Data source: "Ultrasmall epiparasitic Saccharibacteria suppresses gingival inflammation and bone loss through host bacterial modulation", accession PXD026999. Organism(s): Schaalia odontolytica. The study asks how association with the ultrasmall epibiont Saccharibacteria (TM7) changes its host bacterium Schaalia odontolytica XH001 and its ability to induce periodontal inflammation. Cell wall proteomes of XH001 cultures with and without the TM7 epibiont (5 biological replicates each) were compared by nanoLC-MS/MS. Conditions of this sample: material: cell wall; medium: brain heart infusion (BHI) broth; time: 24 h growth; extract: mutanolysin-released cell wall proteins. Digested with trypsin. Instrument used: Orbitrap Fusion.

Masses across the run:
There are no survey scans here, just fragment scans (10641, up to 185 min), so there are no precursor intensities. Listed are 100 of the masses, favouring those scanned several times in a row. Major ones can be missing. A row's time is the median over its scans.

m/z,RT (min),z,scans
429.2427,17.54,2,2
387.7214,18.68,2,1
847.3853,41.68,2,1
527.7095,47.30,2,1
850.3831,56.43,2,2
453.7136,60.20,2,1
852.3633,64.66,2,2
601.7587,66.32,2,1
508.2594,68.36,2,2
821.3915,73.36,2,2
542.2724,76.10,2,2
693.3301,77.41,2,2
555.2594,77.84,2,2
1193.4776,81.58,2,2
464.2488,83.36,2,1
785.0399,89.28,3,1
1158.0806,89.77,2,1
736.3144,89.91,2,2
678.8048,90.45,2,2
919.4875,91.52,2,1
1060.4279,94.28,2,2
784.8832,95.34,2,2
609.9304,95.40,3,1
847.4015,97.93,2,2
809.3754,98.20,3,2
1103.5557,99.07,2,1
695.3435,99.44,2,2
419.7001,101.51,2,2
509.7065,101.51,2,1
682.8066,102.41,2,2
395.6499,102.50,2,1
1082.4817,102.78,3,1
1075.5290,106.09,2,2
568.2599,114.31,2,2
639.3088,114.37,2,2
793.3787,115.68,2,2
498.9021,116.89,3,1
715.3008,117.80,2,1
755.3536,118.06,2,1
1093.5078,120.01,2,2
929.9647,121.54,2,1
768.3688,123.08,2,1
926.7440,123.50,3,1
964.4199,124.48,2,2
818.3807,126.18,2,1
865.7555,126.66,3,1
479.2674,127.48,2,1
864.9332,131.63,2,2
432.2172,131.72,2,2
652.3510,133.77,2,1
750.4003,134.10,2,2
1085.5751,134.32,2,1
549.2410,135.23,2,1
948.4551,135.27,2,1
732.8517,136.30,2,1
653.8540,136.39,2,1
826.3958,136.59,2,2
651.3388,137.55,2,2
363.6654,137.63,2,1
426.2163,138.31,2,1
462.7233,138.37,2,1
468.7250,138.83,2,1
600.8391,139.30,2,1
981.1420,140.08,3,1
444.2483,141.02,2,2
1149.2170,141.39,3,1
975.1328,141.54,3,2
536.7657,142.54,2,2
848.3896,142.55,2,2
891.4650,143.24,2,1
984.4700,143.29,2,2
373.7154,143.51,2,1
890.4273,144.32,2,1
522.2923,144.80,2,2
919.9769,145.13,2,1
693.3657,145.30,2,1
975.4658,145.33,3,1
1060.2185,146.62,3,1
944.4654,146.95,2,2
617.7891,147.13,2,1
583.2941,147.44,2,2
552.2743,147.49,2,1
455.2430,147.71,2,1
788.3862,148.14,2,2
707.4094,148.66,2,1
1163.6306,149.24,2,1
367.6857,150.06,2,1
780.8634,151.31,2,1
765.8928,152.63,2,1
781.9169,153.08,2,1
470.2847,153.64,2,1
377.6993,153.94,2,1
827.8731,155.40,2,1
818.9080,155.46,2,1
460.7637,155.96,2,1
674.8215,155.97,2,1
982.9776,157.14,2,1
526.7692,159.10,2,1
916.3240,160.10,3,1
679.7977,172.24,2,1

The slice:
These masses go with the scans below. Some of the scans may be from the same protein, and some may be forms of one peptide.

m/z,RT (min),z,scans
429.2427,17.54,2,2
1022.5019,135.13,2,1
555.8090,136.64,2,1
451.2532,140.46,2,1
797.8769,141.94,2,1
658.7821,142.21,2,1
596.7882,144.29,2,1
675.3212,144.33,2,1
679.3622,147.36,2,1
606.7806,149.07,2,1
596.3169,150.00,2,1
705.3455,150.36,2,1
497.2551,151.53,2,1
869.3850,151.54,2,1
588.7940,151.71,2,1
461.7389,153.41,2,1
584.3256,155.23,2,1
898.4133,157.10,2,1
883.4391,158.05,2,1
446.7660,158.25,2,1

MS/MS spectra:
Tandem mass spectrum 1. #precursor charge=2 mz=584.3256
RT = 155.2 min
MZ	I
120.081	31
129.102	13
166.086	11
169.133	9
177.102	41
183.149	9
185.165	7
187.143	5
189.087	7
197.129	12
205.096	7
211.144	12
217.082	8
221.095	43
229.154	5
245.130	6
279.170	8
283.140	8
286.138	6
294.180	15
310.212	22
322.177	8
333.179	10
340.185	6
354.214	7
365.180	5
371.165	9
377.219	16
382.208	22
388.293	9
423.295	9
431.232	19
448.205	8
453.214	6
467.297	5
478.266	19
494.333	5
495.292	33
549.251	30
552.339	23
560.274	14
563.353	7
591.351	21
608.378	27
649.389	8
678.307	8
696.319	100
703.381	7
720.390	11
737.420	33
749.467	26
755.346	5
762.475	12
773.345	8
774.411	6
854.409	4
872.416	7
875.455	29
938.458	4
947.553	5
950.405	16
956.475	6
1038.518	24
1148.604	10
Interpretation: ANPVLLEPIMA
Certainty: confident
From: Elongation factor G (fusA, A0A0V8RY34)
Annotation:
* 221.095 = y2
* 283.140 = b3
* 310.212 = internal PVL
* 322.177 = internal LEP-18
* 340.185 = internal LEP
* 354.214 = a4
* 365.180 = b4-17
* 382.208 = b4
* 423.295 = internal PVLL
* 431.232 = y4
* 467.297 = a5
* 478.266 = b5-17
* 495.292 = b5
* 552.339 = internal PVLLE
* 560.274 = y5
* 591.351 = b6-17
* 608.378 = b6
* 649.389 = internal PVLLEP
* 720.390 = b7-17
* 737.420 = b7
* 947.553 = b9

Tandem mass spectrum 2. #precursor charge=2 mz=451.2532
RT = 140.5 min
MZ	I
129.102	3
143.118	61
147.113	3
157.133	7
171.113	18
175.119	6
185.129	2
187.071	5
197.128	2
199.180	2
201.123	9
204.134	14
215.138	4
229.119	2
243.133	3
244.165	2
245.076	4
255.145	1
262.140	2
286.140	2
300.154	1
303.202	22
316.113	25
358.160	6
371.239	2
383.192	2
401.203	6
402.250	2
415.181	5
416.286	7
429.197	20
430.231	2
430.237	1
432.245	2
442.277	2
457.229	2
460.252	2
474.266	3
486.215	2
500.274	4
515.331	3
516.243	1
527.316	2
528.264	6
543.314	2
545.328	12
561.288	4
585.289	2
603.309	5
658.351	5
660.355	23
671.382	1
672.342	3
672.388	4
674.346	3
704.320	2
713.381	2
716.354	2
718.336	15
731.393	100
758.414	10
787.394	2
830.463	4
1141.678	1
Interpretation: AVADEIVGK
Certainty: confident
From: Elongation factor G (fusA, A0A0V8RY34)
Annotation:
* 129.102 = y1-18
* 143.118 = a2
* 147.113 = y1
* 171.113 = b2
* 187.071 = internal AD
* 204.134 = y2
* 215.138 = internal EI-28
* 243.133 = internal EI
* 245.076 = internal DE
* 286.140 = internal VAD
* 303.202 = y3
* 316.113 = internal ADE
* 358.160 = internal DEI
* 415.181 = internal VADE
* 416.286 = y4
* 429.197 = internal ADEI
* 457.229 = internal DEIV
* 486.215 = b5
* 527.316 = y5-18
* 545.328 = y5
* 660.355 = y6
* 713.381 = y7-18
* 731.393 = y7
* 830.463 = y8

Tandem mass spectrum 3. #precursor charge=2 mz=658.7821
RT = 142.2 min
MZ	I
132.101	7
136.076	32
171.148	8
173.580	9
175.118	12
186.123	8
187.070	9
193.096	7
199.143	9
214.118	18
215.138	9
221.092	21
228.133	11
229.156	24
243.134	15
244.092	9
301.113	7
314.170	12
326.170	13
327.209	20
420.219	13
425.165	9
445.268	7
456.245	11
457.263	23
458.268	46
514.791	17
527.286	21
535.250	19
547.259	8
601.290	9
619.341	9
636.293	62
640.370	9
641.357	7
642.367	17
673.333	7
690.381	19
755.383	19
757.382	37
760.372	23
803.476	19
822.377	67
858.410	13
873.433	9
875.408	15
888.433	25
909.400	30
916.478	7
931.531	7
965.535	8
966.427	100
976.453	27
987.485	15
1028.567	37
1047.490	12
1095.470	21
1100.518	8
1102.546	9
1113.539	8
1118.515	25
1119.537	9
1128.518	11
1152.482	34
Interpretation: YGEGSWTDSTGR via the M+1 peak
Certainty: confident
From: Uroporphyrinogen decarboxylase (hemE, A0A0V8RZF0)
Annotation:
* 136.076 = immonium Y
* 175.118 = y1
* 193.096 = a2
* 221.092 = b2
* 244.092 = internal GEG
* 420.219 = y4
* 535.250 = y5
* 636.293 = y6
* 822.377 = y7
* 909.400 = y8
* 966.427 = y9
* 1095.470 = y10
* 1152.482 = y11

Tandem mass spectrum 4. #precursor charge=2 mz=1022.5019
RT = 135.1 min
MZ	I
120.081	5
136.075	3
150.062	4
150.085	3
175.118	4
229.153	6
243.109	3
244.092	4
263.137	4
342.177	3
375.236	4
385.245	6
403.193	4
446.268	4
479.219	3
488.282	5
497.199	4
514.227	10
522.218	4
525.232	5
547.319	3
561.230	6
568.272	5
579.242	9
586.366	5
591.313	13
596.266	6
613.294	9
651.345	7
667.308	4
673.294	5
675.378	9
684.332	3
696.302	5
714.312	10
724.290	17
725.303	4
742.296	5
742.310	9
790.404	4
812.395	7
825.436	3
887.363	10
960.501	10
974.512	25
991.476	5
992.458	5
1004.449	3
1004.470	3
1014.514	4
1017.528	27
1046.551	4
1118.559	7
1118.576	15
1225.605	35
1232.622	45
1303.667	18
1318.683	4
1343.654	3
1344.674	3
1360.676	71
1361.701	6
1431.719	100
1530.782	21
Interpretation: AAENQVAGANTGGLDQTASLR
Certainty: confident
From: Galactokinase (galK, A0A857A7Y7)
Annotation:
* 175.118 = y1
* 243.109 = internal NQ
* 244.092 = internal EN
* 342.177 = internal NQV
* 375.236 = y3
* 446.268 = y4
* 497.199 = b5-17
* 514.227 = b5
* 547.319 = y5
* 596.266 = b6-17
* 613.294 = b6
* 667.308 = b7-17
* 675.378 = y6
* 684.332 = b7
* 790.404 = y7
* 812.395 = b9
* 960.501 = y9
* 1017.528 = y10
* 1118.576 = y11
* 1232.622 = y12
* 1303.667 = y13
* 1343.654 = y14-17
* 1360.676 = y14
* 1431.719 = y15
* 1530.782 = y16

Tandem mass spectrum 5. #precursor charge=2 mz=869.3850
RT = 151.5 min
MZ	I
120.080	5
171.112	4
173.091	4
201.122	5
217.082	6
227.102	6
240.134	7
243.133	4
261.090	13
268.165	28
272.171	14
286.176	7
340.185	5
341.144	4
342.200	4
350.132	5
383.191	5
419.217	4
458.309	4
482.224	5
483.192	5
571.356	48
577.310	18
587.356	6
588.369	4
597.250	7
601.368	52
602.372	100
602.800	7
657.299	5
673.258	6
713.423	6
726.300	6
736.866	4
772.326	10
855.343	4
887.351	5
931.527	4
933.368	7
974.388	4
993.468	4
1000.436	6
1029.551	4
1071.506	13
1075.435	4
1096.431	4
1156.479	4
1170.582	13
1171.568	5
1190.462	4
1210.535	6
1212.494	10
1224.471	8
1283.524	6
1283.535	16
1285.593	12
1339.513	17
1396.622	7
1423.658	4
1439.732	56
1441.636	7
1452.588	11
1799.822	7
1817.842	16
Interpretation: ATLLDGAYHEVDSSEM
Certainty: confident
From: Elongation factor G (fusA, A0A0V8RY34)
Annotation:
* 173.091 = b2
* 261.090 = y2-18
* 268.165 = b3-18
* 286.176 = b3
* 342.200 = internal LLD
* 933.368 = y8
* 1071.506 = b10
* 1096.431 = y9
* 1170.582 = b11
* 1224.471 = y11
* 1285.593 = b12
* 1339.513 = y12
* 1441.636 = b14-18
* 1452.588 = y13

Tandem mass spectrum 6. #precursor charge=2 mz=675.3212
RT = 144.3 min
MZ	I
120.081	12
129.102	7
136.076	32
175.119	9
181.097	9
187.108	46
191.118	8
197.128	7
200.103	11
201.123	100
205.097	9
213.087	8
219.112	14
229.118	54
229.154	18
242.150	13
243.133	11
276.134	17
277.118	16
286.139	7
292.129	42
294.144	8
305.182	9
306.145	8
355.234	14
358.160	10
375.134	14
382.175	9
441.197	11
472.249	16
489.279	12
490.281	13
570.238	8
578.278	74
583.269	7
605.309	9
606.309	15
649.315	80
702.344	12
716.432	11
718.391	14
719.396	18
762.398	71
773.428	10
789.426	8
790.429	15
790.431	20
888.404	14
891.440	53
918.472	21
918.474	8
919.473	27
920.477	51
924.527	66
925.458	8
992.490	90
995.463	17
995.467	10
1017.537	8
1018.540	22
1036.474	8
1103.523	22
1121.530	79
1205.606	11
Interpretation: DIETELAGSEGTK
Certainty: probable
From: Large ribosomal subunit protein uL18 (rplR, A0A0V8RY20)
Annotation:
* 129.102 = y1-18
* 201.123 = a2
* 229.118 = b2
* 242.150 = internal LAG
* 243.133 = internal IE
* 305.182 = y3
* 358.160 = b3
* 441.197 = b4-18
* 570.238 = b5-18
* 578.278 = y6
* 649.315 = y7
* 762.398 = y8
* 891.440 = y9
* 992.490 = y10
* 1103.523 = y11-18
* 1121.530 = y11

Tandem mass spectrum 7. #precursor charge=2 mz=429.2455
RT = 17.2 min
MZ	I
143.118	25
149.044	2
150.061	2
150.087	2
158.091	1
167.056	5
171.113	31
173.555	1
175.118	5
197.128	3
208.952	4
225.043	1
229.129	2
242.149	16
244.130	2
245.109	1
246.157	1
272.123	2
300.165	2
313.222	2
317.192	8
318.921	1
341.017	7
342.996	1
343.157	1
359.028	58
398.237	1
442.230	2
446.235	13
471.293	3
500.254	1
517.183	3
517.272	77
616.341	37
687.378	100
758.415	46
Interpretation: VAAVAEAAR
Certainty: confident
From: Large ribosomal subunit protein uL18 (rplR, A0A0V8RY20)
Annotation:
* 143.118 = a2
* 158.091 = y1-17
* 171.113 = b2
* 175.118 = y1
* 229.129 = y2-17
* 242.149 = b3
* 246.157 = y2
* 272.123 = internal AEA
* 300.165 = y3-17
* 317.192 = y3
* 446.235 = y4
* 517.272 = y5
* 616.341 = y6
* 687.378 = y7
* 758.415 = y8

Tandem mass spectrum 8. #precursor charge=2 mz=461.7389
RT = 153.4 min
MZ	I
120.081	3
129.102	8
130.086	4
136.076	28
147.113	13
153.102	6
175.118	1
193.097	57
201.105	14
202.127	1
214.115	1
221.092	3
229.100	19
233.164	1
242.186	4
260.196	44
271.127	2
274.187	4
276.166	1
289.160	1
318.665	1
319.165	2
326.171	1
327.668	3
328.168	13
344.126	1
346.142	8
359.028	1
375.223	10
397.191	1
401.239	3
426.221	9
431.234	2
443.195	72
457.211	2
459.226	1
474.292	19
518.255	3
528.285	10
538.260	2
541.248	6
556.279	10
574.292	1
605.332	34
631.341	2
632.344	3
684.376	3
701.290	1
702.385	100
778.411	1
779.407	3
Interpretation: GYPMVDIK
Certainty: confident
From: Elongation factor G (fusA, A0A0V8RY34)
Annotation:
* 129.102 = y1-18
* 130.086 = y1-17
* 136.076 = immonium Y
* 147.113 = y1
* 193.097 = a2
* 201.105 = internal PM-28
* 221.092 = b2
* 229.100 = internal PM
* 242.186 = y2-18
* 260.196 = y2
* 328.168 = internal PMV
* 346.142 = internal MVD
* 375.223 = y3
* 443.195 = internal PMVD
* 459.226 = internal MVDI
* 474.292 = y4
* 556.279 = internal PMVDI
* 605.332 = y5
* 684.376 = y6-18
* 702.385 = y6

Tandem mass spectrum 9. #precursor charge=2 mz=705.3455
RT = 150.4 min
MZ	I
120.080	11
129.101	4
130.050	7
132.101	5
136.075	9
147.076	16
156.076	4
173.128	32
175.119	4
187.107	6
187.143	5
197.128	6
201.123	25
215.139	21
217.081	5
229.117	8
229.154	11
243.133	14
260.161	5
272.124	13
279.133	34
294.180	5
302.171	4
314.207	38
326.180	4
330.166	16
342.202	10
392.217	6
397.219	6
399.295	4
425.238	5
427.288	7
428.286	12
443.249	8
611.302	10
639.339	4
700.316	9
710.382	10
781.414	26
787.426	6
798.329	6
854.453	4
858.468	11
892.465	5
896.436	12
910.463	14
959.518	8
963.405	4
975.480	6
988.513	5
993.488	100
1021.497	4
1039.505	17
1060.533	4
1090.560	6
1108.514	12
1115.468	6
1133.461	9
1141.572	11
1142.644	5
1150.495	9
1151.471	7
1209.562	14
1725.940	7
Interpretation: SLTDPDGITTDFK
Certainty: confident
From: Lipoprotein (APY09_02940, A0A0V8RZ59)
Annotation:
* 120.080 = immonium F
* 129.101 = y1-18
* 173.128 = a2
* 201.123 = b2
* 294.180 = y2
* 302.171 = b3
* 330.166 = internal LTD
* 611.302 = y5
* 781.414 = y7
* 896.436 = y8
* 975.480 = y9-18
* 993.488 = y9
* 1108.514 = y10
* 1209.562 = y11

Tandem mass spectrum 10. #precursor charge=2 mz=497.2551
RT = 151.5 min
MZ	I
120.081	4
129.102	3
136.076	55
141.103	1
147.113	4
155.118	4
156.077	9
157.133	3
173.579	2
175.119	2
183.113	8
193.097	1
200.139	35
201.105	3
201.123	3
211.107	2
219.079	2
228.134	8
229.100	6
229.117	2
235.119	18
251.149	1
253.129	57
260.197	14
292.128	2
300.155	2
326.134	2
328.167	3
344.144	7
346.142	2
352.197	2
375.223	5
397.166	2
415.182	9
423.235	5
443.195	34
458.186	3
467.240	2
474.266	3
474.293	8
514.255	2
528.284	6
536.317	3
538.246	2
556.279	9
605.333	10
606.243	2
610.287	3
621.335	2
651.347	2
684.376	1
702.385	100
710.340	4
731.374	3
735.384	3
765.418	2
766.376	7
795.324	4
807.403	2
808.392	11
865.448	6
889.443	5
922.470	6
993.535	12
Against scan 8, this peptide measures about 71.03 Da heavier. Shared peaks include scan 8's y1, y2, y3, y4, y5 and y6. Shifted by that mass: scan 8's b2 to 292.128 (b3 here).
Interpretation: AGYPMVDIK
Certainty: confident
From: Elongation factor G (fusA, A0A0V8RY34)
Annotation:
* 129.102 = y1-18
* 136.076 = immonium Y
* 147.113 = y1
* 260.197 = y2
* 292.128 = b3
* 328.167 = internal PMV
* 346.142 = internal MVD
* 375.223 = y3
* 443.195 = internal PMVD
* 474.293 = y4
* 556.279 = internal PMVDI
* 605.333 = y5
* 684.376 = y6-18
* 702.385 = y6
* 865.448 = y7
* 922.470 = y8

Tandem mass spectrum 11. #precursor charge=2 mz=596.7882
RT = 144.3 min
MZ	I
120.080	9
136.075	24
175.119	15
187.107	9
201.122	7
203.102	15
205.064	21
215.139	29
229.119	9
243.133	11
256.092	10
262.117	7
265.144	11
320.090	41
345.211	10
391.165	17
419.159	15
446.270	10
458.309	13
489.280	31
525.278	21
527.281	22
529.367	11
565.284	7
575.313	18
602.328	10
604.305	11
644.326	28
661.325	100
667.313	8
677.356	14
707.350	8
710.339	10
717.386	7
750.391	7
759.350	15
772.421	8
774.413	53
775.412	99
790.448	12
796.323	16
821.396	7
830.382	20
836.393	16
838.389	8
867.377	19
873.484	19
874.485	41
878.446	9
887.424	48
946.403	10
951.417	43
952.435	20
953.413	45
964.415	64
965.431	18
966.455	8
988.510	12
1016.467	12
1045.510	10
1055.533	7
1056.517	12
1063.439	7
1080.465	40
Interpretation: M[Oxidation]GDVIGDLNSR
Certainty: confident
From: Elongation factor G (fusA, A0A0V8RY34)
Annotation:
* 175.119 = y1
* 205.064 = b2
* 256.092 = b3-64
* 320.090 = b3
* 391.165 = a4
* 419.159 = b4
* 489.280 = y4
* 604.305 = y5
* 661.325 = y6
* 774.413 = y7
* 873.484 = y8
* 988.510 = y9
* 1045.510 = y10

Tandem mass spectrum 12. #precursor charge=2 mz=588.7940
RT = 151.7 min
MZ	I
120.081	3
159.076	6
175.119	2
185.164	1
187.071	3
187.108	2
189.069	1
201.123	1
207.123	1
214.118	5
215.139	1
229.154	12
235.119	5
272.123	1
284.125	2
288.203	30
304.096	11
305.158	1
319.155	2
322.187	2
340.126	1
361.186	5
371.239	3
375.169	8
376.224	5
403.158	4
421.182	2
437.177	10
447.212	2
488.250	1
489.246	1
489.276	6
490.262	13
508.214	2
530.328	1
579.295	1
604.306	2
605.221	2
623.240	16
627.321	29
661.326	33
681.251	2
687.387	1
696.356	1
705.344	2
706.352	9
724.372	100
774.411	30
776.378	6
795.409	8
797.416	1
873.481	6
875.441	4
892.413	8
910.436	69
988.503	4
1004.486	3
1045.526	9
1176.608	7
Against scan 11, this peptide measures about 15.99 Da lighter. Recurring here: scan 11's y1, y4, y5, y6, y7, y8, y9 and y10. Shifted by that mass: that scan's b2 to 189.069, b3 to 304.096.
Interpretation: MGDVIGDLNSR
Certainty: probable
From: Elongation factor G (fusA, A0A0V8RY34)
Annotation:
* 175.119 = y1
* 189.069 = b2
* 272.123 = internal GDV
* 304.096 = b3
* 375.169 = a4
* 403.158 = b4
* 489.276 = y4
* 604.306 = y5
* 661.326 = y6
* 774.411 = y7
* 873.481 = y8
* 988.503 = y9
* 1045.526 = y10

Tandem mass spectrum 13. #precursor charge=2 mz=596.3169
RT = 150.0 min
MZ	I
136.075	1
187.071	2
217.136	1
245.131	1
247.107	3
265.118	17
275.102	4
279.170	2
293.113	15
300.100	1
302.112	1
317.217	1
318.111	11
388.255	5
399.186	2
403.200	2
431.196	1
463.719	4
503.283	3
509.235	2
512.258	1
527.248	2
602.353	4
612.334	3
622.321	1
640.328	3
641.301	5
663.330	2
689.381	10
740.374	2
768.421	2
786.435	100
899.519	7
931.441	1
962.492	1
Interpretation: EYIPSVDAGIK
Certainty: confident
From: Elongation factor G (fusA, A0A0V8RY34)
Annotation:
* 136.075 = immonium Y
* 187.071 = internal DA
* 265.118 = a2
* 275.102 = b2-18
* 293.113 = b2
* 317.217 = y3
* 388.255 = y4
* 399.186 = internal PSVD
* 503.283 = y5
* 527.248 = internal PSVDAG
* 602.353 = y6
* 689.381 = y7
* 768.421 = y8-18
* 786.435 = y8
* 899.519 = y9

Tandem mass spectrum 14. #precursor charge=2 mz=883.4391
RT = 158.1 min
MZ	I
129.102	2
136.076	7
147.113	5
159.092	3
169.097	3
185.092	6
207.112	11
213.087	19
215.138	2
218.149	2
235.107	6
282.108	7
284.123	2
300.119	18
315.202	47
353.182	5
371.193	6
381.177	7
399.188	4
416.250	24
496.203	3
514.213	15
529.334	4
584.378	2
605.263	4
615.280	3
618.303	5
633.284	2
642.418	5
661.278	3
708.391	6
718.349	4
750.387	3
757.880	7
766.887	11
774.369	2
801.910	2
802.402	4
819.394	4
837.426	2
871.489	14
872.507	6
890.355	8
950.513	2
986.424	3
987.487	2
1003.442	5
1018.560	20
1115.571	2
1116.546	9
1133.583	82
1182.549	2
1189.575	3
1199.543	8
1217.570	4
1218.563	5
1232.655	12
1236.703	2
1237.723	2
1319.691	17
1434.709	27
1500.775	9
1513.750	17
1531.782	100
Interpretation: YAPDSVDFNDLLTPAK
Certainty: confident
From: Flavodoxin family protein (FOC40_04455, A0A857A6L9)
Annotation:
* 129.102 = y1-18
* 136.076 = immonium Y
* 147.113 = y1
* 169.097 = internal AP
* 185.092 = internal PD-28
* 207.112 = a2
* 213.087 = internal PD
* 215.138 = internal LT
* 218.149 = y2
* 235.107 = b2
* 282.108 = internal PDS-18
* 284.123 = internal APD
* 300.119 = internal PDS
* 315.202 = y3
* 399.188 = internal PDSV
* 416.250 = y4
* 514.213 = internal PDSVD
* 529.334 = y5
* 615.280 = b6-18
* 633.284 = b6
* 642.418 = y6
* 661.278 = internal PDSVDF
* 757.880 = y14-17^2+
* 801.910 = y15^2+
* 871.489 = y8
* 1018.560 = y9
* 1115.571 = y10-18
* 1116.546 = y10-17
* 1133.583 = y10
* 1232.655 = y11
* 1319.691 = y12
* 1434.709 = y13
* 1513.750 = y14-18

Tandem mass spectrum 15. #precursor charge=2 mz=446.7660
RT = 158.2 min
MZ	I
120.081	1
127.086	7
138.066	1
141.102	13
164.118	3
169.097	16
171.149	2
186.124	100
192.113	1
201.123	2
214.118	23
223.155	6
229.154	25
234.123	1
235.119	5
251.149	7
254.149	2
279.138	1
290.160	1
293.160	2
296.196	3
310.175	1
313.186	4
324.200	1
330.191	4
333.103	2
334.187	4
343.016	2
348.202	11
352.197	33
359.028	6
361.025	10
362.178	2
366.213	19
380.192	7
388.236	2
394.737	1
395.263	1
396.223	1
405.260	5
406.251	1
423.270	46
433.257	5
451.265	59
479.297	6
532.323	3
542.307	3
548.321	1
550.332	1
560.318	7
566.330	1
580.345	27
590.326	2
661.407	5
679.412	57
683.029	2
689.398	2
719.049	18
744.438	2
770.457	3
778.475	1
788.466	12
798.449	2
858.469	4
Interpretation: NVVTLHPL
Certainty: confident
From: Lipoprotein (APY09_02940, A0A0V8RZ59)
Annotation:
* 186.124 = a2
* 201.123 = internal VT
* 214.118 = b2
* 223.155 = internal LH-28
* 229.154 = y2
* 235.119 = internal HP
* 251.149 = internal LH
* 313.186 = b3
* 334.187 = internal TLH-18
* 348.202 = y3-18
* 352.197 = internal TLH
* 366.213 = y3
* 396.223 = b4-18
* 451.265 = internal VTLH
* 479.297 = y4
* 580.345 = y5
* 661.407 = y6-18
* 679.412 = y6
* 778.475 = y7

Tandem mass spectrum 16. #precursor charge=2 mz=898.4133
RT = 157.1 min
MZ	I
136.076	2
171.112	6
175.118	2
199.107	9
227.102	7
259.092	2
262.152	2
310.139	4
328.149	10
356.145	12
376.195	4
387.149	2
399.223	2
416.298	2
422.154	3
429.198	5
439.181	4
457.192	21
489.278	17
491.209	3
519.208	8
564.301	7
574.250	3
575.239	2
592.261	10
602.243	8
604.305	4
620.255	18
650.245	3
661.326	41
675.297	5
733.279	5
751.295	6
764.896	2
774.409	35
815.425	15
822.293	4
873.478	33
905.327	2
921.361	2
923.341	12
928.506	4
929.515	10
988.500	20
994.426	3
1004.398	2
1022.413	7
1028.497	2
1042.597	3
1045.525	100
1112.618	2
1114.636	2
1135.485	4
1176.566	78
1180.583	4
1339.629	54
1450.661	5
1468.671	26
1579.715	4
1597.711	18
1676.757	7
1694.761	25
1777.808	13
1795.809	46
Against scan 12, this peptide measures about 619.24 Da heavier. Recurring here: that scan's y1, y4, y5, y6, y7, y8, y9 and y10. Shifted by that mass: scan 12's b3 to 923.341 (b8 here), b4 to 1022.413 (b9 here).
Interpretation: TPEEYMGDVIGDLNSR
Certainty: confident
From: Elongation factor G (fusA, A0A0V8RY34)
Annotation:
* 136.076 = immonium Y
* 171.112 = a2
* 175.118 = y1
* 199.107 = b2
* 227.102 = internal PE
* 259.092 = internal EE
* 262.152 = y2
* 310.139 = b3-18
* 328.149 = b3
* 356.145 = internal PEE
* 376.195 = y3
* 399.223 = internal IGDL
* 422.154 = internal EEY
* 429.198 = a4
* 439.181 = b4-18
* 457.192 = b4
* 489.278 = y4
* 519.208 = internal PEEY
* 592.261 = a5
* 602.243 = b5-18
* 604.305 = y5
* 620.255 = b5
* 650.245 = internal PEEYM
* 661.326 = y6
* 733.279 = b6-18
* 751.295 = b6
* 774.409 = y7
* 873.478 = y8
* 905.327 = b8-18
* 923.341 = b8
* 988.500 = y9
* 1004.398 = b9-18
* 1022.413 = b9
* 1028.497 = y10-17
* 1045.525 = y10
* 1135.485 = b10
* 1176.566 = y11
* 1339.629 = y12
* 1450.661 = y13-18
* 1468.671 = y13
* 1579.715 = y14-18
* 1597.711 = y14
* 1676.757 = y15-18
* 1694.761 = y15
* 1795.809 = p

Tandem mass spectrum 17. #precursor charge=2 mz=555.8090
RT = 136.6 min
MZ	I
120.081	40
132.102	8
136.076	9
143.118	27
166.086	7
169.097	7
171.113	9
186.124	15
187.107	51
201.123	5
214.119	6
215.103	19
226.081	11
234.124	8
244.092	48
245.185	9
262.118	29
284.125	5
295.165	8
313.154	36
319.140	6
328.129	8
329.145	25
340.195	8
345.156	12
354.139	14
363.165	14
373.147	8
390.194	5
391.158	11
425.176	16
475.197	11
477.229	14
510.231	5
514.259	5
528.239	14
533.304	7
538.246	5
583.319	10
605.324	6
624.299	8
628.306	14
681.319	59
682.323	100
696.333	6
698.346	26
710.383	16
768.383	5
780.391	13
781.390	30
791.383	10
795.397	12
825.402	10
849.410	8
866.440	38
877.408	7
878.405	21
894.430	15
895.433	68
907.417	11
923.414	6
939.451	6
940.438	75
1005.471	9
Interpretation: AVQGNLDPALL
Certainty: confident
From: Uroporphyrinogen decarboxylase (hemE, A0A0V8RZF0)
Annotation:
* 132.102 = y1
* 143.118 = a2
* 171.113 = b2
* 245.185 = y2
* 583.319 = b6
* 681.319 = b7-17
* 698.346 = b7
* 795.397 = b8
* 849.410 = b9-17
* 866.440 = b9

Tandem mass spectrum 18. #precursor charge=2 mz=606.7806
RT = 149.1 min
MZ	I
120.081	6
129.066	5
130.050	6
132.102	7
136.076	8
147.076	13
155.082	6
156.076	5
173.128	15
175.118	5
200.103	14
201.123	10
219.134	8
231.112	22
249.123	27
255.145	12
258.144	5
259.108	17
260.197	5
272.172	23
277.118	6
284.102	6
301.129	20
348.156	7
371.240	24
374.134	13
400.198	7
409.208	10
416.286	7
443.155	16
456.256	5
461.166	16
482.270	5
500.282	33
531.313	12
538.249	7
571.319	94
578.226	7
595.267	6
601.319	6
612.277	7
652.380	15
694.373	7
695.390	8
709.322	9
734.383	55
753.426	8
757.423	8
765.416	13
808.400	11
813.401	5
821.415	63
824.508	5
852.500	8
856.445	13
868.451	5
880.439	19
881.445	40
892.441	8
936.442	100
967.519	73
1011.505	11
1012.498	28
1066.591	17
Interpretation: EFDSYAEVPR
Certainty: confident
From: Elongation factor G (fusA, A0A0V8RY34)
Annotation:
* 120.081 = immonium F
* 136.076 = immonium Y
* 175.118 = y1
* 249.123 = a2
* 255.145 = y2-17
* 259.108 = b2-18
* 272.172 = y2
* 277.118 = b2
* 371.240 = y3
* 374.134 = b3-18
* 461.166 = b4-18
* 482.270 = y4-18
* 500.282 = y4
* 571.319 = y5
* 734.383 = y6
* 821.415 = y7
* 936.442 = y8

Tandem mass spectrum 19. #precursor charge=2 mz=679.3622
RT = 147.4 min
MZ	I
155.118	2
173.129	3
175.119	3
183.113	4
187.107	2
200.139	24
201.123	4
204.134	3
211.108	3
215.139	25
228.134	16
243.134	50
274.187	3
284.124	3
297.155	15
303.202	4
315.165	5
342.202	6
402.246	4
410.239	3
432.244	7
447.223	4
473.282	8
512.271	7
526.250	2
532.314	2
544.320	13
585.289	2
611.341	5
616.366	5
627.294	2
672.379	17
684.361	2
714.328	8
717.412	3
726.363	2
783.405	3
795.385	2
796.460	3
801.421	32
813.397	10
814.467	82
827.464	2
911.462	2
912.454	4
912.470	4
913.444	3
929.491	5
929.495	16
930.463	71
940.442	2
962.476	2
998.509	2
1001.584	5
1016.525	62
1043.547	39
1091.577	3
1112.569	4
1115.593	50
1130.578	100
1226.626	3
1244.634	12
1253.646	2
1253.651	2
Interpretation: IEVSDPTALEVGK
Certainty: confident
From: Lipoprotein (APY09_02940, A0A0V8RZ59)
Annotation:
* 187.107 = y2-17
* 204.134 = y2
* 215.139 = a2
* 243.134 = b2
* 303.202 = y3
* 342.202 = b3
* 432.244 = y4
* 512.271 = internal PTALE
* 526.250 = b5-18
* 611.341 = internal PTALEV
* 616.366 = y6
* 717.412 = y7
* 795.385 = b8-18
* 796.460 = y8-18
* 813.397 = b8
* 814.467 = y8
* 912.470 = y9-17
* 929.495 = y9
* 998.509 = y10-18
* 1016.525 = y10
* 1115.593 = y11
* 1226.626 = y12-18
* 1244.634 = y12
Apparently also in the isolation window: NLSIEEQAAQVR (2+), giving y1 175.119, b2 228.134, y2 274.187, b3 315.165, y3 402.246, y4 473.282, y5 544.320, y6 672.379, y7 801.421, y8 930.463, y9 1043.547, y10 1130.578

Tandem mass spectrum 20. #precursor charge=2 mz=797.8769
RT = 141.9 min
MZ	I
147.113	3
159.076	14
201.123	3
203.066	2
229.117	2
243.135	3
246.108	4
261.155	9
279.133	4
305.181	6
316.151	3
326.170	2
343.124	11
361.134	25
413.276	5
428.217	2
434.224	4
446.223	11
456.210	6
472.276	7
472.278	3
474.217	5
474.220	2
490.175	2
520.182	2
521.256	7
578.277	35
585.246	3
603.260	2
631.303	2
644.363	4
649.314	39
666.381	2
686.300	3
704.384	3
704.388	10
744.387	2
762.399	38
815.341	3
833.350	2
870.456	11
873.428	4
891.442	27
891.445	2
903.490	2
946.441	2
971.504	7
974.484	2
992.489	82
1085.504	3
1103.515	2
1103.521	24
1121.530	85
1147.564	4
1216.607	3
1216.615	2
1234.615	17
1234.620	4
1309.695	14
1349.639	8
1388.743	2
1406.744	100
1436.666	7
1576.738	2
Compared with scan 6, the neutral mass is about 245.11 Da heavier. The peaks in common include that scan's y3, y6, y7, y8, y9, y10 and y11. Moved by the same mass: scan 6's b2 to 474.220 (b5 here), b3 to 603.260 (b6 here).
Interpretation: SASDIETELAGSEGTK
Certainty: confident
From: Large ribosomal subunit protein uL18 (rplR, A0A0V8RY20)
Annotation:
* 147.113 = y1
* 159.076 = b2
* 201.123 = internal DI-28
* 203.066 = internal SD
* 229.117 = internal DI
* 243.135 = internal IE
* 246.108 = b3
* 305.181 = y3
* 316.151 = internal SDI
* 343.124 = b4-18
* 361.134 = b4
* 434.224 = y4
* 446.223 = y9^2+
* 456.210 = b5-18
* 474.220 = b5
* 521.256 = y5
* 578.277 = y6
* 585.246 = b6-18
* 603.260 = b6
* 631.303 = y7-18
* 649.314 = y7
* 686.300 = b7-18
* 744.387 = y8-18
* 762.399 = y8
* 815.341 = b8-18
* 833.350 = b8
* 873.428 = y9-18
* 891.442 = y9
* 946.441 = b9
* 974.484 = y10-18
* 992.489 = y10
* 1103.521 = y11-18
* 1121.530 = y11
* 1216.607 = y12-18
* 1234.615 = y12
* 1349.639 = y13
* 1436.666 = y14

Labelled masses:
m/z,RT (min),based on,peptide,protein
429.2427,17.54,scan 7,VAAVAEAAR,rplR
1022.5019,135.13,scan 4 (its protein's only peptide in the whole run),AAENQVAGANTGGLDQTASLR,galK (rests on one peptide)
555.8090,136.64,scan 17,AVQGNLDPALL,hemE
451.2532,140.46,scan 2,AVADEIVGK,fusA
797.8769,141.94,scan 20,SASDIETELAGSEGTK,rplR
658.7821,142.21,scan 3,YGEGSWTDSTGR via the M+1 peak,hemE
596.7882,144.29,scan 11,M[Oxidation]GDVIGDLNSR,fusA
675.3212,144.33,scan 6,DIETELAGSEGTK,rplR
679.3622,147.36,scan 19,IEVSDPTALEVGK,Lipoprotein (A0A0V8RZ59)
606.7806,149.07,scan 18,EFDSYAEVPR,fusA
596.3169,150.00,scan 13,EYIPSVDAGIK,fusA
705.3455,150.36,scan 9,SLTDPDGITTDFK,Lipoprotein (A0A0V8RZ59)
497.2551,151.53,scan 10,AGYPMVDIK,fusA
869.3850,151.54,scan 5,ATLLDGAYHEVDSSEM,fusA
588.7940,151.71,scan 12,MGDVIGDLNSR,fusA
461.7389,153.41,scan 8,GYPMVDIK,fusA
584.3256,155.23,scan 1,ANPVLLEPIMA,fusA
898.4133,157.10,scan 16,TPEEYMGDVIGDLNSR,fusA
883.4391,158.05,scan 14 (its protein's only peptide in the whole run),YAPDSVDFNDLLTPAK,Flavodoxin family protein (A0A857A6L9) (rests on one peptide)
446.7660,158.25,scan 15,NVVTLHPL,Lipoprotein (A0A0V8RZ59)

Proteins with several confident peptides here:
- Scans 1, 2, 5, 8, 10, 11, 12, 13, 16 and 18: 9 peptides of Elongation factor G (fusA, A0A0V8RY34). These scans cover residues 550-560, 569-593, 610-620, 625-640 and 685-703 of its 707 residues.
- Scans 3 and 17: 2 peptides of Uroporphyrinogen decarboxylase (hemE, A0A0V8RZF0). These scans cover residues 114-125 and 300-310 of its 365 residues.
- Scans 6, 7 and 20: 3 peptides of Large ribosomal subunit protein uL18 (rplR, A0A0V8RY20). These scans cover residues 58-73 and 109-117 of its 123 residues.
- Scans 9, 15 and 19: 3 peptides of Lipoprotein (APY09_02940, A0A0V8RZ59). These scans cover residues 83-95, 99-106 and 119-131 of its 139 residues.